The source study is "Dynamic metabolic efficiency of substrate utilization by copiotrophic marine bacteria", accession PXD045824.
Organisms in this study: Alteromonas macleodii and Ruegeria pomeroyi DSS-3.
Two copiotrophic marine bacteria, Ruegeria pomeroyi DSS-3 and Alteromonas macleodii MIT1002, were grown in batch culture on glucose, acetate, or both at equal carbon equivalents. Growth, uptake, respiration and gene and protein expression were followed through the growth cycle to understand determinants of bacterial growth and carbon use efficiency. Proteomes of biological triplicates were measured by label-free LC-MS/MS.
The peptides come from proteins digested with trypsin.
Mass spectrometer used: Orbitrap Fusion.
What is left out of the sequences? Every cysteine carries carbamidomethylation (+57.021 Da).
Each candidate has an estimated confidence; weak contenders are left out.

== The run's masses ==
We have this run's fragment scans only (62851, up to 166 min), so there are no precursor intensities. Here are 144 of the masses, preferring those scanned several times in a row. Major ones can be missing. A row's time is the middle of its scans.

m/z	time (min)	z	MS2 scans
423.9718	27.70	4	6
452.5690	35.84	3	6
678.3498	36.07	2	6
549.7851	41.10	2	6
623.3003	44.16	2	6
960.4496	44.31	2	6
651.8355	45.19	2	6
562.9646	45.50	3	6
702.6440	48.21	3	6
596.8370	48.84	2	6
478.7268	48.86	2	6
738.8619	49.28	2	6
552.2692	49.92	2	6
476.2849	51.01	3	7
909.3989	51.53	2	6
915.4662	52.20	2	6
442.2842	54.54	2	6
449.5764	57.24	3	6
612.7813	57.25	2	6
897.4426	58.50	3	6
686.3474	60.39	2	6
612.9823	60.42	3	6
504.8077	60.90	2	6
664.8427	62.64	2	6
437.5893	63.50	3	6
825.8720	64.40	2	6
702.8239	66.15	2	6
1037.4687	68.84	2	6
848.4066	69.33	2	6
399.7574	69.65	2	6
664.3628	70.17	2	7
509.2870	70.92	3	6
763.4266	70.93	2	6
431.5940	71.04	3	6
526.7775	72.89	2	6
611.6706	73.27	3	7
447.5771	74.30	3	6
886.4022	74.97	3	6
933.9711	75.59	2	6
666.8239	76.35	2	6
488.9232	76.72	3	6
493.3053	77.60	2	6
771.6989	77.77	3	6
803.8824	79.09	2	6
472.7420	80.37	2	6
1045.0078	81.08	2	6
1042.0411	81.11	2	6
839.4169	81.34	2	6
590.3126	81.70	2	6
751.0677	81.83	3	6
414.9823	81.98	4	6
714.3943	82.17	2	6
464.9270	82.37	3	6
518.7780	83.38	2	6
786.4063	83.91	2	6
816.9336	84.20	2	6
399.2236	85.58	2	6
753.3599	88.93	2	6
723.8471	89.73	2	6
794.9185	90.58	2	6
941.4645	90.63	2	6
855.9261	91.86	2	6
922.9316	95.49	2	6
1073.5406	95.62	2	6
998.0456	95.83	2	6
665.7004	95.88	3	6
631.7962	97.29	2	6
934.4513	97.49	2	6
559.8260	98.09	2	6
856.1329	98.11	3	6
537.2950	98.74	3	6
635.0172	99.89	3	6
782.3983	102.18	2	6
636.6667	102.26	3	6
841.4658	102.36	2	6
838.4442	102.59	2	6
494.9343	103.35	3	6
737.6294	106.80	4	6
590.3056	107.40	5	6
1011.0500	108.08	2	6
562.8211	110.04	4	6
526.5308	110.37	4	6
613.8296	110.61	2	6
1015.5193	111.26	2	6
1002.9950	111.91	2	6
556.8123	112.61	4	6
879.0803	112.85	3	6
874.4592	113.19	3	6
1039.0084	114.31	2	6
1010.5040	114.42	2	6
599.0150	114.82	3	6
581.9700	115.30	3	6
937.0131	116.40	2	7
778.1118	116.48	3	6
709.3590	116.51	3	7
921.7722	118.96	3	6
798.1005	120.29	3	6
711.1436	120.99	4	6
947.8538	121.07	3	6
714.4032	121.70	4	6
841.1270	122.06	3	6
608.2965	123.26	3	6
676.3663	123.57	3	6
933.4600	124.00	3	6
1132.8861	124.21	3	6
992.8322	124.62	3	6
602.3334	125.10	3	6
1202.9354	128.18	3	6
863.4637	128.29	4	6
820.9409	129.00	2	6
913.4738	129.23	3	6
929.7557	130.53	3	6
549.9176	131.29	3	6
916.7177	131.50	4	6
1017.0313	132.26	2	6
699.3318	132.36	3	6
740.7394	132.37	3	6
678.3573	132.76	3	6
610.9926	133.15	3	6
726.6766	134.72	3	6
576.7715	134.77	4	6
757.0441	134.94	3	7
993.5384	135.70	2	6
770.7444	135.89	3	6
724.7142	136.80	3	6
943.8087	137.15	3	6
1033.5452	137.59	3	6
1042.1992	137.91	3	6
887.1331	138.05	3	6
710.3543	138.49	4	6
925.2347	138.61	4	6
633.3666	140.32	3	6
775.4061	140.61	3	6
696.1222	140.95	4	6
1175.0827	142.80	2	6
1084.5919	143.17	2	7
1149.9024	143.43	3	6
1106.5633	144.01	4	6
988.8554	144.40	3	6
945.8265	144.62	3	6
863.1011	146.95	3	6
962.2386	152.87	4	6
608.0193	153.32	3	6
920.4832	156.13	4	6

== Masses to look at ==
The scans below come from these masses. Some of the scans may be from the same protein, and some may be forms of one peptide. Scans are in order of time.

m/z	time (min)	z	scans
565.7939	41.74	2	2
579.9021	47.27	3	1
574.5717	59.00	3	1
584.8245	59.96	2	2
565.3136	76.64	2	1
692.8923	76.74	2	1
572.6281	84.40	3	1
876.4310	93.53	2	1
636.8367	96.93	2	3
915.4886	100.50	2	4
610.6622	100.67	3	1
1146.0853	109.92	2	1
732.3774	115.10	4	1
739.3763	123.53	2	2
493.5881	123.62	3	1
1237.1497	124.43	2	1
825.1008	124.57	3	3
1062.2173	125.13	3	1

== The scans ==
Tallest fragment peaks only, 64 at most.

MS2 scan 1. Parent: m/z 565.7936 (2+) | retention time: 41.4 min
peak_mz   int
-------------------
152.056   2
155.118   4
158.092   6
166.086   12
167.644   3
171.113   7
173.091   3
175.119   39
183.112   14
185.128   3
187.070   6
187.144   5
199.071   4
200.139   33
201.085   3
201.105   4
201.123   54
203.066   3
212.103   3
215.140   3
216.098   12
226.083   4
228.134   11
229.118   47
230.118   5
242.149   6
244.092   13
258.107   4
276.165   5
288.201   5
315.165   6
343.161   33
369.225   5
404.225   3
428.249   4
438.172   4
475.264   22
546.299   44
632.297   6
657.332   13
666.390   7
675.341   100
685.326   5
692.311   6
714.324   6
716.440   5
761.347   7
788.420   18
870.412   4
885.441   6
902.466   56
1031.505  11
Fragment matches: y1 at 175.12, y2 at 276.17, y3 at 404.23, y4 at 475.26, y5 at 546.30, y6 at 675.34, y7 at 788.42, y8 at 902.47, y9 at 1031.51, b2 at 229.12, b3 at 343.16, y1-NH3 at 158.09, y6-H2O at 657.33, y8-NH3 at 885.44, a2 at 201.12, a3 at 315.17, internal EA-CO at 173.09, internal NI-CO at 200.14, internal EA at 201.09, internal EN-CO at 216.10, internal EN-H2O at 226.08, internal NI at 228.13, internal EN at 244.09
Proposed peptide: VENIEAAQTR (prob. 0.99)
Protein: HAD-superfamily hydrolase, subfamily IA, variant 1 family protein (SPO3822, Q5LLU9)

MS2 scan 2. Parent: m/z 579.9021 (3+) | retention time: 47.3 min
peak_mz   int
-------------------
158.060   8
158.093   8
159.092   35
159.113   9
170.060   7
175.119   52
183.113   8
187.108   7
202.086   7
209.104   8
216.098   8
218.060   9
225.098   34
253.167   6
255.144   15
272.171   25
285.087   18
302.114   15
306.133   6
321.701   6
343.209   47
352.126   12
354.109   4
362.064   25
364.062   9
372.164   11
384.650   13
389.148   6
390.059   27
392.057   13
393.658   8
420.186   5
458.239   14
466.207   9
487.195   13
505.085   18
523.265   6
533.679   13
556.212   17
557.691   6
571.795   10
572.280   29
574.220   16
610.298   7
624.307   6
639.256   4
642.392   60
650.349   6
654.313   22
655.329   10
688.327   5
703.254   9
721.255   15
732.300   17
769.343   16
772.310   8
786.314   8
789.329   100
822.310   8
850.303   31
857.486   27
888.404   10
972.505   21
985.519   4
Fragment matches: y1 at 175.12, y2 at 272.17, y3 at 343.21, y4 at 458.24, y5 at 572.28, y6 at 732.30, y7 at 789.33, y8 at 888.40, b2 at 225.10, b3 at 372.16, b4 at 487.20, b5 at 574.22, b6 at 721.26, b7 at 850.30, y1-NH3 at 158.09, y2-NH3 at 255.14, y7-NH3 at 772.31, b5-H2O at 556.21, b6-H2O at 703.25, b6-H2O^2 at 352.13, a7 at 822.31, internal GC at 218.06
Proposed peptide: SHFDSM[Oxidation]EVGCNDAPR (prob. 0.99)
Protein: Amino acid synthesis family protein (SPO0827, Q5LV75)

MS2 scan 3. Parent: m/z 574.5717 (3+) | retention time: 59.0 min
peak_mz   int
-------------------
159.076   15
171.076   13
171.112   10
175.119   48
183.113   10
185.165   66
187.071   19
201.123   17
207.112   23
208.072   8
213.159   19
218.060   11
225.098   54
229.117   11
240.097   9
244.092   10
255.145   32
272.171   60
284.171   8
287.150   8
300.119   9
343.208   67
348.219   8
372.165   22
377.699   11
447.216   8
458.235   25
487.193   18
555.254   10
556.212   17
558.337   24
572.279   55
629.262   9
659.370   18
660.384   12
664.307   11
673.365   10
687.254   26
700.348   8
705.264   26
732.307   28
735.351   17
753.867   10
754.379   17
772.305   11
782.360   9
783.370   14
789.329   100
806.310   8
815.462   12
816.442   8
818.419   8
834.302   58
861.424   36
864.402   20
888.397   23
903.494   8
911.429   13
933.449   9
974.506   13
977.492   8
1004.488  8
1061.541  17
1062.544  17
Against scan 2, this peptide measures about 15.99 Da lighter. Shared peaks include that scan's y1, y2, y3, y4, y5, y6, y7 and y8. Moved by the same mass: scan 2's b6 to 705.26, b7 to 834.30.
Fragment matches: y1 at 175.12, y2 at 272.17, y3 at 343.21, y4 at 458.24, y5 at 572.28, y6 at 732.31, y7 at 789.33, y8 at 888.40, b2 at 225.10, b3 at 372.17, b4 at 487.19, b6 at 705.26, b7 at 834.30, y2-NH3 at 255.15, y5-NH3 at 555.25, y7-NH3 at 772.31, b5-H2O at 556.21, b6-H2O at 687.25, a7 at 806.31, internal DA-CO at 159.08, internal DA at 187.07, internal EV-CO at 201.12, internal GC at 218.06, internal EV at 229.12
Proposed peptide: SHFDSMEVGCNDAPR (prob. 0.99)
Protein: Amino acid synthesis family protein (SPO0827, Q5LV75)

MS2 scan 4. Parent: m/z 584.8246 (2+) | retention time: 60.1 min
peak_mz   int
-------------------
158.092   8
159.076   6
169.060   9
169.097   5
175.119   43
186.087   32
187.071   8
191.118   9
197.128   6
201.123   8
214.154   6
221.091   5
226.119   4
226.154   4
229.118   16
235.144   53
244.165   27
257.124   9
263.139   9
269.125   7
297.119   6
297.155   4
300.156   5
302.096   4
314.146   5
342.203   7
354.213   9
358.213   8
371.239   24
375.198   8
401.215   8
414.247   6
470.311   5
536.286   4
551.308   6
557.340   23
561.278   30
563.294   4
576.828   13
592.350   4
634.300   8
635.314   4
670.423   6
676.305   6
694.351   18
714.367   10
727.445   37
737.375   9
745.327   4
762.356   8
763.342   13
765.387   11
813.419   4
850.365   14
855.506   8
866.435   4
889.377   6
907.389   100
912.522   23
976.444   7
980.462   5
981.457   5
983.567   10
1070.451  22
Fragment matches: y1 at 175.12, y3 at 371.24, y4 at 470.31, y5 at 557.34, y6 at 670.42, y7 at 727.45, y8 at 855.51, y9 at 912.52, y10 at 983.57, b2 at 186.09, b3 at 257.12, b4 at 314.15, y3-NH3 at 354.21, b2-NH3 at 169.06, b4-NH3 at 297.12, a2 at 158.09
Proposed peptide: ANAGQGLSVPVR (prob. 0.99)
Protein: AsmA family protein (SPO0945, Q5LUV7)
Probable co-eluting peptide: ADDTAGTVFDR (2+, m/z 584.27): b2 at 187.07, b3 at 302.10, y4 at 536.29, y6 at 694.35, y7 at 765.39, y8 at 866.44, y9 at 981.46

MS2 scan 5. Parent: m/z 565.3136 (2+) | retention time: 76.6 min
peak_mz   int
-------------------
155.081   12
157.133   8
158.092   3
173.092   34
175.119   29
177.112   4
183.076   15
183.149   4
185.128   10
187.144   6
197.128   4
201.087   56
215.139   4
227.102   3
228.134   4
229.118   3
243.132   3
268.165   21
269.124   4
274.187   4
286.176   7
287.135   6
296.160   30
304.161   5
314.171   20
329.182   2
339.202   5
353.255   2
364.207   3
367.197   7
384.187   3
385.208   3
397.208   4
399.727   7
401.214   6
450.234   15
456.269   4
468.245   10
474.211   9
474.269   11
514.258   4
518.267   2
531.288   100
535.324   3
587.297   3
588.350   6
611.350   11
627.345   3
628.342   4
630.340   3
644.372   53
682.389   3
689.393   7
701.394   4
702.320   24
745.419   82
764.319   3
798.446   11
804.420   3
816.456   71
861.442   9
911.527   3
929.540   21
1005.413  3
Fragment matches: y1 at 175.12, y2 at 304.16, y4 at 474.27, y5 at 531.29, y6 at 644.37, y7 at 745.42, y8 at 816.46, y9 at 929.54, b2 at 201.09, b3 at 314.17, b4 at 385.21, y1-NH3 at 158.09, y2-NH3 at 287.14, y5-NH3 at 514.26, y6-NH3 at 627.35, y7-H2O^2 at 364.21, y8-H2O at 798.45, y8-H2O^2 at 399.73, y9-H2O at 911.53, y9-H2O^2 at 456.27, b2-H2O at 183.08, b3-H2O at 296.16, b4-H2O at 367.20, b5-H2O at 468.25, a2 at 173.09, a3 at 286.18, internal AL-CO at 157.13, internal AL at 185.13, internal TL-CO at 187.14, internal TL-H2O at 197.13, internal TL at 215.14, internal LGG at 228.13, internal IE at 243.13, internal TLGG at 329.18
Proposed peptide: EALATLGGIER (prob. 0.99)
Protein: AsmA family protein (SPO0945, Q5LUV7)
Probable co-eluting peptide: RMGEIDMGDTNSIVR (3+, m/z 565.27): y2 at 274.19, b4 at 474.21, b5 at 587.30, y5 at 588.35, y6 at 689.39, b6 at 702.32, y7 at 804.42, y8 at 861.44, b9 at 1005.41

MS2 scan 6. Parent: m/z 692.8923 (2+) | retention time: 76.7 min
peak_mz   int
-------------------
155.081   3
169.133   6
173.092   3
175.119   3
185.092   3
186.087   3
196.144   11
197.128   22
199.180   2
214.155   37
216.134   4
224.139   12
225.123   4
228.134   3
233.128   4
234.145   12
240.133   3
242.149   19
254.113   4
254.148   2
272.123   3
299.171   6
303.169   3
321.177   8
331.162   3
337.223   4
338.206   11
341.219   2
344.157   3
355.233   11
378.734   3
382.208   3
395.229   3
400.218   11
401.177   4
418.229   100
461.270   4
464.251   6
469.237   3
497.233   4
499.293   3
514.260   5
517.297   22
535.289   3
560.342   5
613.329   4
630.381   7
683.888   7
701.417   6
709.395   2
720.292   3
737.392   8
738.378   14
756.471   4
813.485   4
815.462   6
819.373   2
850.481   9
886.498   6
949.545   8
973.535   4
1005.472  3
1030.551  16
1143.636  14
Fragment matches: y2 at 234.15, y3 at 321.18, y4 at 418.23, y5 at 517.30, y6 at 630.38, y7 at 701.42, y8 at 815.46, y9 at 886.50, y10 at 973.54, y11 at 1030.55, y12 at 1143.64, b2 at 242.15, b3 at 355.23, y2-H2O at 216.13, y3-H2O at 303.17, y4-H2O at 400.22, b2-H2O at 224.14, b2-NH3 at 225.12, b3-H2O at 337.22, b3-NH3 at 338.21, b4-NH3 at 395.23, b8-H2O at 737.39, b8-NH3 at 738.38, b9-H2O at 850.48, b10-H2O at 949.55, a2 at 214.16, precursor-H2O^2 at 683.89, internal VP-CO at 169.13, internal PS at 185.09, internal AN at 186.09, internal VP at 197.13, internal PSS-H2O at 254.11, internal PSS at 272.12, internal NAI at 299.17, internal SANA at 344.16
Proposed peptide: QLLGSANAIVPSSK (prob. 0.99)
Protein: Amino acid synthesis family protein (SPO0827, Q5LV75)
Probable co-eluting peptide: VGPYTAGKDVDYGPVVTAAAK (3+, m/z 693.70): b3 at 254.15, y5 at 461.27, y6 at 560.34, y9 at 813.49

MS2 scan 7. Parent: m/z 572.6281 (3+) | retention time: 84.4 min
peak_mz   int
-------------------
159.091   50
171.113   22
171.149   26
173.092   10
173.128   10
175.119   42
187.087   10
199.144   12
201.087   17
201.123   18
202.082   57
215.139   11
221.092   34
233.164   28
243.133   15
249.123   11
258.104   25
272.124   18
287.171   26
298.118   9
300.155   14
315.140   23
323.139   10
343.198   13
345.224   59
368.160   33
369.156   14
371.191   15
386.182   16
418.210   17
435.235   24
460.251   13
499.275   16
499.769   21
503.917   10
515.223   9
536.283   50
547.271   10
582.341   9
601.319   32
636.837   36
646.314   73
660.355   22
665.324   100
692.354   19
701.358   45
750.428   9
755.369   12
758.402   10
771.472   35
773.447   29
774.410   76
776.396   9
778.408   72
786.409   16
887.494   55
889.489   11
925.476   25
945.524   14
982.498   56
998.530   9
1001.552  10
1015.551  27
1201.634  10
Fragment matches: y1 at 175.12, y3 at 345.22, y4 at 460.25, y6 at 646.31, y7 at 774.41, y8 at 887.49, y9 at 1015.55, y10 at 1201.63, y10^2 at 601.32, y11^2 at 636.84, y12^2 at 701.36, y14^2 at 786.41, b3 at 202.08, y9-NH3 at 998.53, y9-H2O^2 at 499.28, y9-NH3^2 at 499.77, y12-H2O^2 at 692.35, internal GL at 171.11, internal EA-CO at 173.09, internal EA at 201.09, internal LE-CO at 215.14, internal LE at 243.13, internal GLE at 300.16, internal GLEA at 371.19, internal AWQ at 386.18, internal EAWQ at 515.22, imm(W) at 159.09
Proposed peptide: SGGLEAWQIKGEDGLR (prob. 0.99)
Protein: Amino acid synthesis family protein (SPO0827, Q5LV75)
Probable co-eluting peptide: YGFIETPYR (2+, m/z 573.28): b2 at 221.09, b3 at 368.16, y3 at 435.24, y4 at 536.28, y5 at 665.32, y6 at 778.41, y7 at 925.48, y8 at 982.50

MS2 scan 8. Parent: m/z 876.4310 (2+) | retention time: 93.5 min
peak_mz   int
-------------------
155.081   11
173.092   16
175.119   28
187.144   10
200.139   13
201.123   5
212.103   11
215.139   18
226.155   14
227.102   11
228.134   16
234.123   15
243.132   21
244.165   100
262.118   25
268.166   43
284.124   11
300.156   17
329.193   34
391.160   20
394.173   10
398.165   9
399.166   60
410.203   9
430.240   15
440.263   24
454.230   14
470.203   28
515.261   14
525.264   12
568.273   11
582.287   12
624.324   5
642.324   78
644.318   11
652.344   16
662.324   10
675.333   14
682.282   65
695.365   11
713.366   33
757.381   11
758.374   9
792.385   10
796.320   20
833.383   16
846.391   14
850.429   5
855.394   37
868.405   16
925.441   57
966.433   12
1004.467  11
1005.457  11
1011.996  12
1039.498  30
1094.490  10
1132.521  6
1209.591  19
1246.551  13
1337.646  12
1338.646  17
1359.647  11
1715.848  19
Fragment matches: y2 at 244.17, y5 at 642.32, y6 at 713.37, y8 at 925.44, y11 at 1209.59, y13 at 1337.65, b2 at 173.09, b11 at 1039.50, y2-H2O at 226.16, y10-NH3^2 at 568.27, b2-H2O at 155.08, b3-H2O at 268.17, b5-H2O at 454.23, b6-H2O at 525.26, b7-H2O at 582.29, b8-H2O at 695.37, internal PDA at 284.12, internal LEG at 300.16, internal NPDA at 398.17, internal PWD at 399.17, internal DAPW at 470.20, internal PDAPWD at 682.28, y13 13C at 1338.65
Proposed peptide: ATLEGAGLNPDAPWDPK (prob. 0.90)
Protein: Transcriptional regulator, AraC family (SPO1057, Q5LUJ7)
Probable co-eluting peptide: NFELNQMDIEGEPGR (2+, m/z 874.90): y1 at 175.12, b2 at 262.12, y3 at 329.19, b3 at 391.16, y5 at 515.26, y7 at 757.38

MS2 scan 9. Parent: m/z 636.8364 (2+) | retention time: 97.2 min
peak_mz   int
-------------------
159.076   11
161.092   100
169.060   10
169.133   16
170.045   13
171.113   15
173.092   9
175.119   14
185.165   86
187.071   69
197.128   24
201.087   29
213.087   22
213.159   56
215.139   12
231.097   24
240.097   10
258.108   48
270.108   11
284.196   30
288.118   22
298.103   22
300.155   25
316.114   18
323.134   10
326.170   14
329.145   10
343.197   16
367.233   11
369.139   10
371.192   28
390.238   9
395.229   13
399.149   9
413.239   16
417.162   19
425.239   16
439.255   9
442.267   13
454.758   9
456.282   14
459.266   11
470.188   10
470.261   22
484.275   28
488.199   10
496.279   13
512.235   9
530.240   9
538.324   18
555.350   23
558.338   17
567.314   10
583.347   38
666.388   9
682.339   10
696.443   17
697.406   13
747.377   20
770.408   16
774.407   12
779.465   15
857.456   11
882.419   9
Fragment matches: y2 at 161.09, b2 at 213.16, b3 at 284.20, b4 at 413.24, b5 at 470.26, b6 at 583.35, y4-H2O at 329.15, b4-H2O at 395.23, b8-H2O at 779.47, a2 at 185.17, a5 at 442.27, a6 at 555.35, internal AEG-H2O at 240.10, internal AEG at 258.11, internal TEG-H2O at 270.11, internal TEG at 288.12, internal EGE-H2O at 298.10, internal VAE at 300.16, internal EGE at 316.11, internal AEGL at 371.19, internal TEGE at 417.16
Proposed peptide: LVAEGLLTEGEAA (prob. 0.99)
Protein: HAD-superfamily hydrolase, subfamily IA, variant 1 family protein (SPO3822, Q5LLU9)

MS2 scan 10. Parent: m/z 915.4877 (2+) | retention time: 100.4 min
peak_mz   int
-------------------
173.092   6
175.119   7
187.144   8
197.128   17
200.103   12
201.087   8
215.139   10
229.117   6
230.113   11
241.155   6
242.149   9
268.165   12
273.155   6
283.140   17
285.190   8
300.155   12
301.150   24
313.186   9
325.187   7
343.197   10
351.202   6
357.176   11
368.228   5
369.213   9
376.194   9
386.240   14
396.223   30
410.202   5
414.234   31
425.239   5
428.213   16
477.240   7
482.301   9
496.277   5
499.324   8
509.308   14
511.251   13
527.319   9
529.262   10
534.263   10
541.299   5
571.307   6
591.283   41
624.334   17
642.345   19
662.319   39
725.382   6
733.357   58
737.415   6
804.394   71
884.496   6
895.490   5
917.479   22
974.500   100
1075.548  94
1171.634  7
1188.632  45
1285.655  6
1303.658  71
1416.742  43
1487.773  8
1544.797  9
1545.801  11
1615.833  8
Fragment matches: y1 at 175.12, y4 at 376.19, y5 at 477.24, y6 at 534.26, y7 at 591.28, y8 at 662.32, y9 at 733.36, y10 at 804.39, y11 at 917.48, y12 at 974.50, y13 at 1075.55, y14 at 1188.63, y15 at 1303.66, y16 at 1416.74, y17 at 1487.77, y18 at 1544.80, y19 at 1615.83, b2 at 215.14, b4 at 343.20, b5 at 414.23, b6 at 527.32, b7 at 642.35, y15-H2O at 1285.66, b2-H2O at 197.13, b3-H2O at 268.17, b4-H2O at 325.19, b5-H2O at 396.22, b6-H2O at 509.31, b7-H2O at 624.33, b8-H2O at 737.42, b10-H2O at 895.49, a2 at 187.14, a5 at 386.24, a6 at 499.32, internal TA at 173.09, internal AGA at 200.10, internal LD at 229.12, internal TAG at 230.11, internal GAL at 242.15, internal ALD at 300.16, internal TAGA at 301.15, internal AGAL at 313.19, internal GALD at 357.18, y18 13C at 1545.80
Proposed peptide: LTAGALDLTGLAAAGGTGSGR (prob. 0.99)
Protein: AsmA family protein (SPO0945, Q5LUV7)

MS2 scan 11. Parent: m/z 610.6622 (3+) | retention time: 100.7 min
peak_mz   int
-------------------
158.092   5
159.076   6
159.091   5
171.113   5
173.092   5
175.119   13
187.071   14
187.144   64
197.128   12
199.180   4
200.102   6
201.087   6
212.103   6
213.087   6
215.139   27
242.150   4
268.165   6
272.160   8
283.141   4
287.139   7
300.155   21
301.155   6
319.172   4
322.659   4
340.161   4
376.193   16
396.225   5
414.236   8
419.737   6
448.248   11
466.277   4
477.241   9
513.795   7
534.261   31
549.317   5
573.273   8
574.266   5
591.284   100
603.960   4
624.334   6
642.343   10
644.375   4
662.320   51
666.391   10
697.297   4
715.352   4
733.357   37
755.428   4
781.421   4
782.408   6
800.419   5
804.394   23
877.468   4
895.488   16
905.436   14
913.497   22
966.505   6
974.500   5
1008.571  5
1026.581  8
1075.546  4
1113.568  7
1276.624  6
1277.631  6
The same neutral mass as scan 10, in a different charge state and at about the same time. Recurring here: scan 10's y5, y6, y7, y8, y9, y10, y12 and y13.
Fragment matches: y1 at 175.12, y3 at 319.17, y4 at 376.19, y5 at 477.24, y6 at 534.26, y7 at 591.28, y8 at 662.32, y9 at 733.36, y10 at 804.39, y12 at 974.50, y13 at 1075.55, b2 at 215.14, b5 at 414.24, b7 at 642.34, b8 at 755.43, b10 at 913.50, b11 at 1026.58, y1-NH3 at 158.09, y7-H2O at 573.27, y7-H2O^2 at 287.14, y8-H2O^2 at 322.66, y9-H2O at 715.35, b2-H2O at 197.13, b3-H2O at 268.17, b5-H2O at 396.23, b7-H2O at 624.33, b10-H2O at 895.49, b11-H2O at 1008.57, a2 at 187.14, internal TG at 159.08, internal GL at 171.11, internal TA at 173.09, internal AGA at 200.10, internal GAL at 242.15, internal ALD at 300.16
Proposed peptide: LTAGALDLTGLAAAGGTGSGR (prob. 0.99)
Protein: AsmA family protein (SPO0945, Q5LUV7)
Probable co-eluting peptide: TLGELLPNQGHYFNADSLYKR (4+, m/z 609.81): b3 at 272.16, y3 at 466.28, y5 at 666.39, y6 at 781.42, y8 at 966.51, y9 at 1113.57, y10 at 1276.62

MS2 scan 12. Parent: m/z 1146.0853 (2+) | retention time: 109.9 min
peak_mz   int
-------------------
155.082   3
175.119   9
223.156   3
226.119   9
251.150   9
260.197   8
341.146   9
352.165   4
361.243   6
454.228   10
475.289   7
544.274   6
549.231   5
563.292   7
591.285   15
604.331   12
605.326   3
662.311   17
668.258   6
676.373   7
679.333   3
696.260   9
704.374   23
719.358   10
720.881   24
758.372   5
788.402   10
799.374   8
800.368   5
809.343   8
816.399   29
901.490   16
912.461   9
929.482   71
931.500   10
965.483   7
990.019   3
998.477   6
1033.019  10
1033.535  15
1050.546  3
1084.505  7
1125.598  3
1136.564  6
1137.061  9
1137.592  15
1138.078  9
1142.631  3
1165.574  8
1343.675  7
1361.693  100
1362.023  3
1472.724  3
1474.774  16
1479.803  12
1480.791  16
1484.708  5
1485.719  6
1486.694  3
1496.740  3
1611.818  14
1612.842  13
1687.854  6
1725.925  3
Fragment matches: none made
Proposed peptide: unknown
A peptide near this m/z would explain some peaks: GPAPENLHIPVAEFVDENTIK (2+, m/z 1145.59): b2 at 155.08, b3 at 226.12, y2 at 260.20, y3 at 361.24, y4 at 475.29, y5 at 604.33, y6 at 719.36, b8 at 816.40, b9 at 929.48, b11 at 1125.60, y10 at 1165.57, y12 at 1361.69, y13 at 1474.77

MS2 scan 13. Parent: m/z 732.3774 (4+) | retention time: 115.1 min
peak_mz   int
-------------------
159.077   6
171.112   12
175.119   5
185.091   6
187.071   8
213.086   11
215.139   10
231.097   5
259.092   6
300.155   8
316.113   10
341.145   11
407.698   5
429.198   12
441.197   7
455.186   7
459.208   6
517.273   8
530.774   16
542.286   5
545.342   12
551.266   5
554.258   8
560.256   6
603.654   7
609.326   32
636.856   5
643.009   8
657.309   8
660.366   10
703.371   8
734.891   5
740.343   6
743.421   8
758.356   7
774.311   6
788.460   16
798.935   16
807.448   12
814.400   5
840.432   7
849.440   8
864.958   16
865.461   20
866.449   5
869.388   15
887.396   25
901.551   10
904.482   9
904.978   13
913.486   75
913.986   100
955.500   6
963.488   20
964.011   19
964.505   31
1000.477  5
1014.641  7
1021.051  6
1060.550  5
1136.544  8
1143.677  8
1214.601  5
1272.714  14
Fragment matches: y4 at 545.34, y5 at 660.37, y6 at 788.46, y7 at 901.55, y8 at 1014.64, y9 at 1143.68, y10 at 1272.71, y10^2 at 636.86, y12^2 at 743.42, y13^2 at 807.45, y14^2 at 864.96, y15^2 at 913.49, y15^3 at 609.33, y16^2 at 964.01, y16^3 at 643.01, b2 at 171.11, b3 at 300.16, b4 at 429.20, b5 at 542.29, b6 at 657.31, b7 at 758.36, b8 at 887.40, b9 at 1000.48, y13-NH3^2 at 798.94, y15-H2O^2 at 904.48, y15-NH3^2 at 904.98, y16-NH3^2 at 955.50, b7-H2O at 740.34, b8-H2O at 869.39, internal GE-CO at 159.08, internal PD-CO at 185.09, internal GE at 187.07, internal PD at 213.09, internal IT at 215.14, internal TE at 231.10, internal EE at 259.09, internal GEE at 316.11, internal PDQ at 341.15, internal PDQN at 455.19, internal ELDT at 459.21, internal PDQNV at 554.26, y14^2 13C at 865.46, y15^2 13C at 913.99, y16^2 13C at 964.51
Proposed peptide: LGEELDTEITPDQNVEELIKDRLEK (prob. 0.99)
Protein: AsmA family protein (SPO0945, Q5LUV7)
Probable co-eluting peptide: SNFLLHYNFPPYSVGEVGR (3+, m/z 732.70): y1 at 175.12, y5 at 517.27, y7 at 703.37, y9 at 963.49, b9 at 1136.54

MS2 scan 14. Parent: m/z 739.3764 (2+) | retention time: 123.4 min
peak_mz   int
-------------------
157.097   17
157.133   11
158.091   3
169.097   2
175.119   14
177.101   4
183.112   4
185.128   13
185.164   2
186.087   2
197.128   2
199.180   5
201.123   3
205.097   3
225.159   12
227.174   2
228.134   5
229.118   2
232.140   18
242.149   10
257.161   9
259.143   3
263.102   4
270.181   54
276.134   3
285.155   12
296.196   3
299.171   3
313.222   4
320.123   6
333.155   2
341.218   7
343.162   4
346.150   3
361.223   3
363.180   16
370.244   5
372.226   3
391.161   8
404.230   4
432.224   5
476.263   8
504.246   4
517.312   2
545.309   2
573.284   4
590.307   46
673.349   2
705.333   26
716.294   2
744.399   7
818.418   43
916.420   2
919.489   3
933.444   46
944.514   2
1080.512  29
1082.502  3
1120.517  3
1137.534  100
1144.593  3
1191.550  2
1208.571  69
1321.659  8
Fragment matches: y1 at 175.12, y2 at 232.14, y3 at 363.18, y4 at 476.26, y5 at 590.31, y6 at 705.33, y7 at 818.42, y8 at 933.44, y9 at 1080.51, y10 at 1137.53, y11 at 1208.57, y12 at 1321.66, b2 at 157.10, b3 at 270.18, b4 at 341.22, b6 at 545.31, y1-NH3 at 158.09, y3-NH3 at 346.15, y5-NH3 at 573.28, y8-NH3 at 916.42, y10-NH3 at 1120.52, y11-NH3 at 1191.55, a4 at 313.22, a6 at 517.31, internal IA-CO at 157.13, internal GF-CO at 177.10, internal IA at 185.13, internal DL-CO at 201.12, internal GF at 205.10, internal NL at 228.13, internal DL at 229.12, internal IAG at 242.15, internal FD at 263.10, internal AGF at 276.13, internal GFD at 320.12, internal LDN at 343.16, internal AGFD at 391.16
Proposed peptide: GVIAGFDLDNLMGR (prob. 0.99)
Protein: AsmA family protein (SPO0945, Q5LUV7)

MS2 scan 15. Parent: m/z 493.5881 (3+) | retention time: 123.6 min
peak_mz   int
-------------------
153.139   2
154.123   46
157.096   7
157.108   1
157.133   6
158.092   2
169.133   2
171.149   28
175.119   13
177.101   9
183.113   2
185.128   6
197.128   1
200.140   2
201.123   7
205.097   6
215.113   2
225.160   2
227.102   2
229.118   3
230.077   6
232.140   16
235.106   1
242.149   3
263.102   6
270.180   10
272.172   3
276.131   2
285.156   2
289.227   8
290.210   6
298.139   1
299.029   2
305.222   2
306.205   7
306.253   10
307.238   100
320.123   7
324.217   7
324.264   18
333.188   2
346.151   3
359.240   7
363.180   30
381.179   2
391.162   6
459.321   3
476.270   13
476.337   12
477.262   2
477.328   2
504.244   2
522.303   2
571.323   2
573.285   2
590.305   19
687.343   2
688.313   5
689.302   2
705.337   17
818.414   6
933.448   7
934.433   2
Fragment matches: y1 at 175.12, y2 at 232.14, y3 at 363.18, y4 at 476.27, y5 at 590.31, y6 at 705.34, y7 at 818.41, y8 at 933.45, b2 at 157.10, b3 at 270.18, y1-H2O at 157.11, y1-NH3 at 158.09, y2-NH3 at 215.11, y3-NH3 at 346.15, y5-NH3 at 573.29, y6-NH3 at 688.31, internal IAG at 242.15, internal GFD at 320.12, internal AGFD at 391.16
Proposed peptide: GVIAGFDLDNLMGR via the M+1 peak (prob. 0.99)
Protein: AsmA family protein (SPO0945, Q5LUV7)

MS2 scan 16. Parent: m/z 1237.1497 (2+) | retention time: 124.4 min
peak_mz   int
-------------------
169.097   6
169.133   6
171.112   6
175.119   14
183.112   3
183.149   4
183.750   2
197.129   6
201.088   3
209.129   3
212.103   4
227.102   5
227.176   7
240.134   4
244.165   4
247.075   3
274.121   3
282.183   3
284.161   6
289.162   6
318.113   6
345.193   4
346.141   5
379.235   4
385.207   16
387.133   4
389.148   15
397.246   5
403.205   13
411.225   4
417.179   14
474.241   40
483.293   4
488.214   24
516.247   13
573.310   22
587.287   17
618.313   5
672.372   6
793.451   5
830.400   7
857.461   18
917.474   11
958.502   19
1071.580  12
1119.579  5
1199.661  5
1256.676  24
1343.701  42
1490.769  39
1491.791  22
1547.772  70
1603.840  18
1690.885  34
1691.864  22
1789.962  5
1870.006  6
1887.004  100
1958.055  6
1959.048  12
Fragment matches: y1 at 175.12, y2 at 289.16, y3 at 403.21, y4 at 474.24, y5 at 573.31, y6 at 672.37, y8 at 857.46, y9 at 958.50, y10 at 1071.58, y11 at 1199.66, y12 at 1256.68, y13 at 1343.70, y14 at 1490.77, y15 at 1603.84, y16 at 1690.89, y17 at 1789.96, y18 at 1887.00, y19 at 1958.06, b2 at 171.11, b4 at 385.21, b5 at 516.25, b6 at 587.29, internal AP at 169.10, internal PV-CO at 169.13, internal PV at 197.13, internal DM at 247.08, internal PVS at 284.16, internal DMA at 318.11, internal VDM at 346.14, internal PVSL at 397.25, internal VDMA at 417.18, y19 13C at 1959.05
Proposed peptide: AVVDMAPVSLFSGQLTGQVVANNR (prob. 0.99)
Protein: AsmA family protein (SPO0945, Q5LUV7)

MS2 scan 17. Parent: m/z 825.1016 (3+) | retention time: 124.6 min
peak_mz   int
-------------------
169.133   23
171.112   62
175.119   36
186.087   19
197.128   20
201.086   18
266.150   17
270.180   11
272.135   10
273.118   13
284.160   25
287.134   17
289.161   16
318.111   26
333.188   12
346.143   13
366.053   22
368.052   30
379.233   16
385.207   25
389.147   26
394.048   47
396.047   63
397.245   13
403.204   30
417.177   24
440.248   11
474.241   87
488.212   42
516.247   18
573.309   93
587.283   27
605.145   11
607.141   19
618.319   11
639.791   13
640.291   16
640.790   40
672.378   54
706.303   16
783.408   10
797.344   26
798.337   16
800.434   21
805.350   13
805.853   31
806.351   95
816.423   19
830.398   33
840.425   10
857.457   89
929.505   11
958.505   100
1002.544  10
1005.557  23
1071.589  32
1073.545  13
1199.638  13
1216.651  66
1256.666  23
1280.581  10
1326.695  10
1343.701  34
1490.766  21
The same neutral mass as scan 16, in a different charge state and at about the same time. Shared peaks include that scan's y6, y8, y9, y10, y11, y12, y13 and y14.
Fragment matches: y1 at 175.12, y2 at 289.16, y3 at 403.20, y4 at 474.24, y5 at 573.31, y6 at 672.38, y7 at 800.43, y8 at 857.46, y9 at 958.51, y10 at 1071.59, y11 at 1199.64, y12 at 1256.67, y13 at 1343.70, y14 at 1490.77, b2 at 171.11, b3 at 270.18, b4 at 385.21, b5 at 516.25, b6 at 587.28, b8 at 783.41, y2-NH3 at 272.14, y8-NH3 at 840.43, internal PV-CO at 169.13, internal GQ at 186.09, internal PV at 197.13, internal PVS-H2O at 266.15, internal SGQ at 273.12, internal PVS at 284.16, internal TGQ at 287.13, internal DMA at 318.11, internal VDM at 346.14, internal PVSL at 397.25, internal VDMA at 417.18
Proposed peptide: AVVDMAPVSLFSGQLTGQVVANNR (prob. 0.99)
Protein: AsmA family protein (SPO0945, Q5LUV7)

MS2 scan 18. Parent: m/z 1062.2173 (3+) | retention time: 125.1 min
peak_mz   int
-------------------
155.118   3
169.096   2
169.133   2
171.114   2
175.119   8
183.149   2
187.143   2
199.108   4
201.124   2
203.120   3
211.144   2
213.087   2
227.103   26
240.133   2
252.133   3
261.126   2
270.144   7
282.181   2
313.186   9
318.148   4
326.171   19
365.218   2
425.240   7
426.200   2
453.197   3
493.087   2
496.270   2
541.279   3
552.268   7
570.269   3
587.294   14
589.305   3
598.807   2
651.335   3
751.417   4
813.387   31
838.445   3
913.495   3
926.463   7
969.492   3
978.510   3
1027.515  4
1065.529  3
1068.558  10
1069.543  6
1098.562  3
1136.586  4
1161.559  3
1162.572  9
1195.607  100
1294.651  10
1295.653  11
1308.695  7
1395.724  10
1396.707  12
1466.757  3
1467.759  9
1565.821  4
Fragment matches: y1 at 175.12, y4 at 587.29, y6 at 813.39, y7 at 926.46, y8 at 1027.52, y9 at 1098.56, y10 at 1195.61, y11 at 1308.70, y12 at 1395.72, y13 at 1466.76, y14 at 1565.82, b3 at 318.15, b10 at 1068.56, b12 at 1294.65, y4-NH3 at 570.27, y10-H2O^2 at 589.31, a2 at 203.12, internal PA at 169.10, internal VA at 171.11, internal PL-CO at 183.15, internal PE-CO at 199.11, internal SL at 201.12, internal PL at 211.14, internal PE at 227.10, internal PAT-H2O at 252.13, internal PAT at 270.14, internal LPA at 282.18, internal PSK at 313.19, internal PEV at 326.17, internal PEVV at 425.24, internal PEPE at 453.20, internal PSKPM at 541.28, internal PEPEV at 552.27, internal PEPEVV at 651.34, b12 13C at 1295.65
Proposed peptide: VMSPSKPMPLPEPEVVASLPATLPEPWER (prob. 0.99)
Protein: Exopolysaccharide biosynthesis domain protein (SPO0839, Q5LV63)

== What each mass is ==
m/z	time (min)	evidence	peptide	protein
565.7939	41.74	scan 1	VENIEAAQTR	HAD-superfamily hydrolase, subfamily IA, variant 1 family protein (Q5LLU9)
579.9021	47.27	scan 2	SHFDSM[Oxidation]EVGCNDAPR	Amino acid synthesis family protein (Q5LV75)
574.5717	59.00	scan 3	SHFDSMEVGCNDAPR	Amino acid synthesis family protein (Q5LV75)
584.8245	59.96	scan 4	ANAGQGLSVPVR	AsmA family protein (Q5LUV7)
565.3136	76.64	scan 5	EALATLGGIER	AsmA family protein (Q5LUV7)
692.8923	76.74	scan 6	QLLGSANAIVPSSK	Amino acid synthesis family protein (Q5LV75)
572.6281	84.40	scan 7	SGGLEAWQIKGEDGLR	Amino acid synthesis family protein (Q5LV75)
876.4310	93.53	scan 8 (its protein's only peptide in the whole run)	ATLEGAGLNPDAPWDPK	Transcriptional regulator, AraC family (Q5LUJ7) (rests on one peptide)
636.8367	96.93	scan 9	LVAEGLLTEGEAA	HAD-superfamily hydrolase, subfamily IA, variant 1 family protein (Q5LLU9)
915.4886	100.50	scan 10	LTAGALDLTGLAAAGGTGSGR	AsmA family protein (Q5LUV7)
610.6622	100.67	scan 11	LTAGALDLTGLAAAGGTGSGR	AsmA family protein (Q5LUV7)
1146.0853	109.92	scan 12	unknown	-
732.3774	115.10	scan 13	LGEELDTEITPDQNVEELIKDRLEK	AsmA family protein (Q5LUV7)
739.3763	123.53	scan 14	GVIAGFDLDNLMGR	AsmA family protein (Q5LUV7)
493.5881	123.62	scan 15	GVIAGFDLDNLMGR via the M+1 peak	AsmA family protein (Q5LUV7)
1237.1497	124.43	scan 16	AVVDMAPVSLFSGQLTGQVVANNR	AsmA family protein (Q5LUV7)
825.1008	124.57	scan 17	AVVDMAPVSLFSGQLTGQVVANNR	AsmA family protein (Q5LUV7)
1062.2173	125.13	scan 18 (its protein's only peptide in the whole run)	VMSPSKPMPLPEPEVVASLPATLPEPWER	Exopolysaccharide biosynthesis domain protein (Q5LV63) (rests on one peptide)

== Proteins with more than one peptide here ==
- Scans 1 and 9: 2 peptides of HAD-superfamily hydrolase, subfamily IA, variant 1 family protein (SPO3822, Q5LLU9). These scans cover residues 168-177 and 194-206 of its 206 residues.
- Scans 2, 3, 6 and 7: 3 peptides of Amino acid synthesis family protein (SPO0827, Q5LV75). These scans cover residues 110-123, 146-160 and 180-195 of its 195 residues.
- Scans 4, 5, 10, 11, 13, 14, 15, 16 and 17: 6 peptides of AsmA family protein (SPO0945, Q5LUV7). These scans cover residues 322-342, 394-417, 435-445, 481-494, 556-567 and 608-632 of its 645 residues.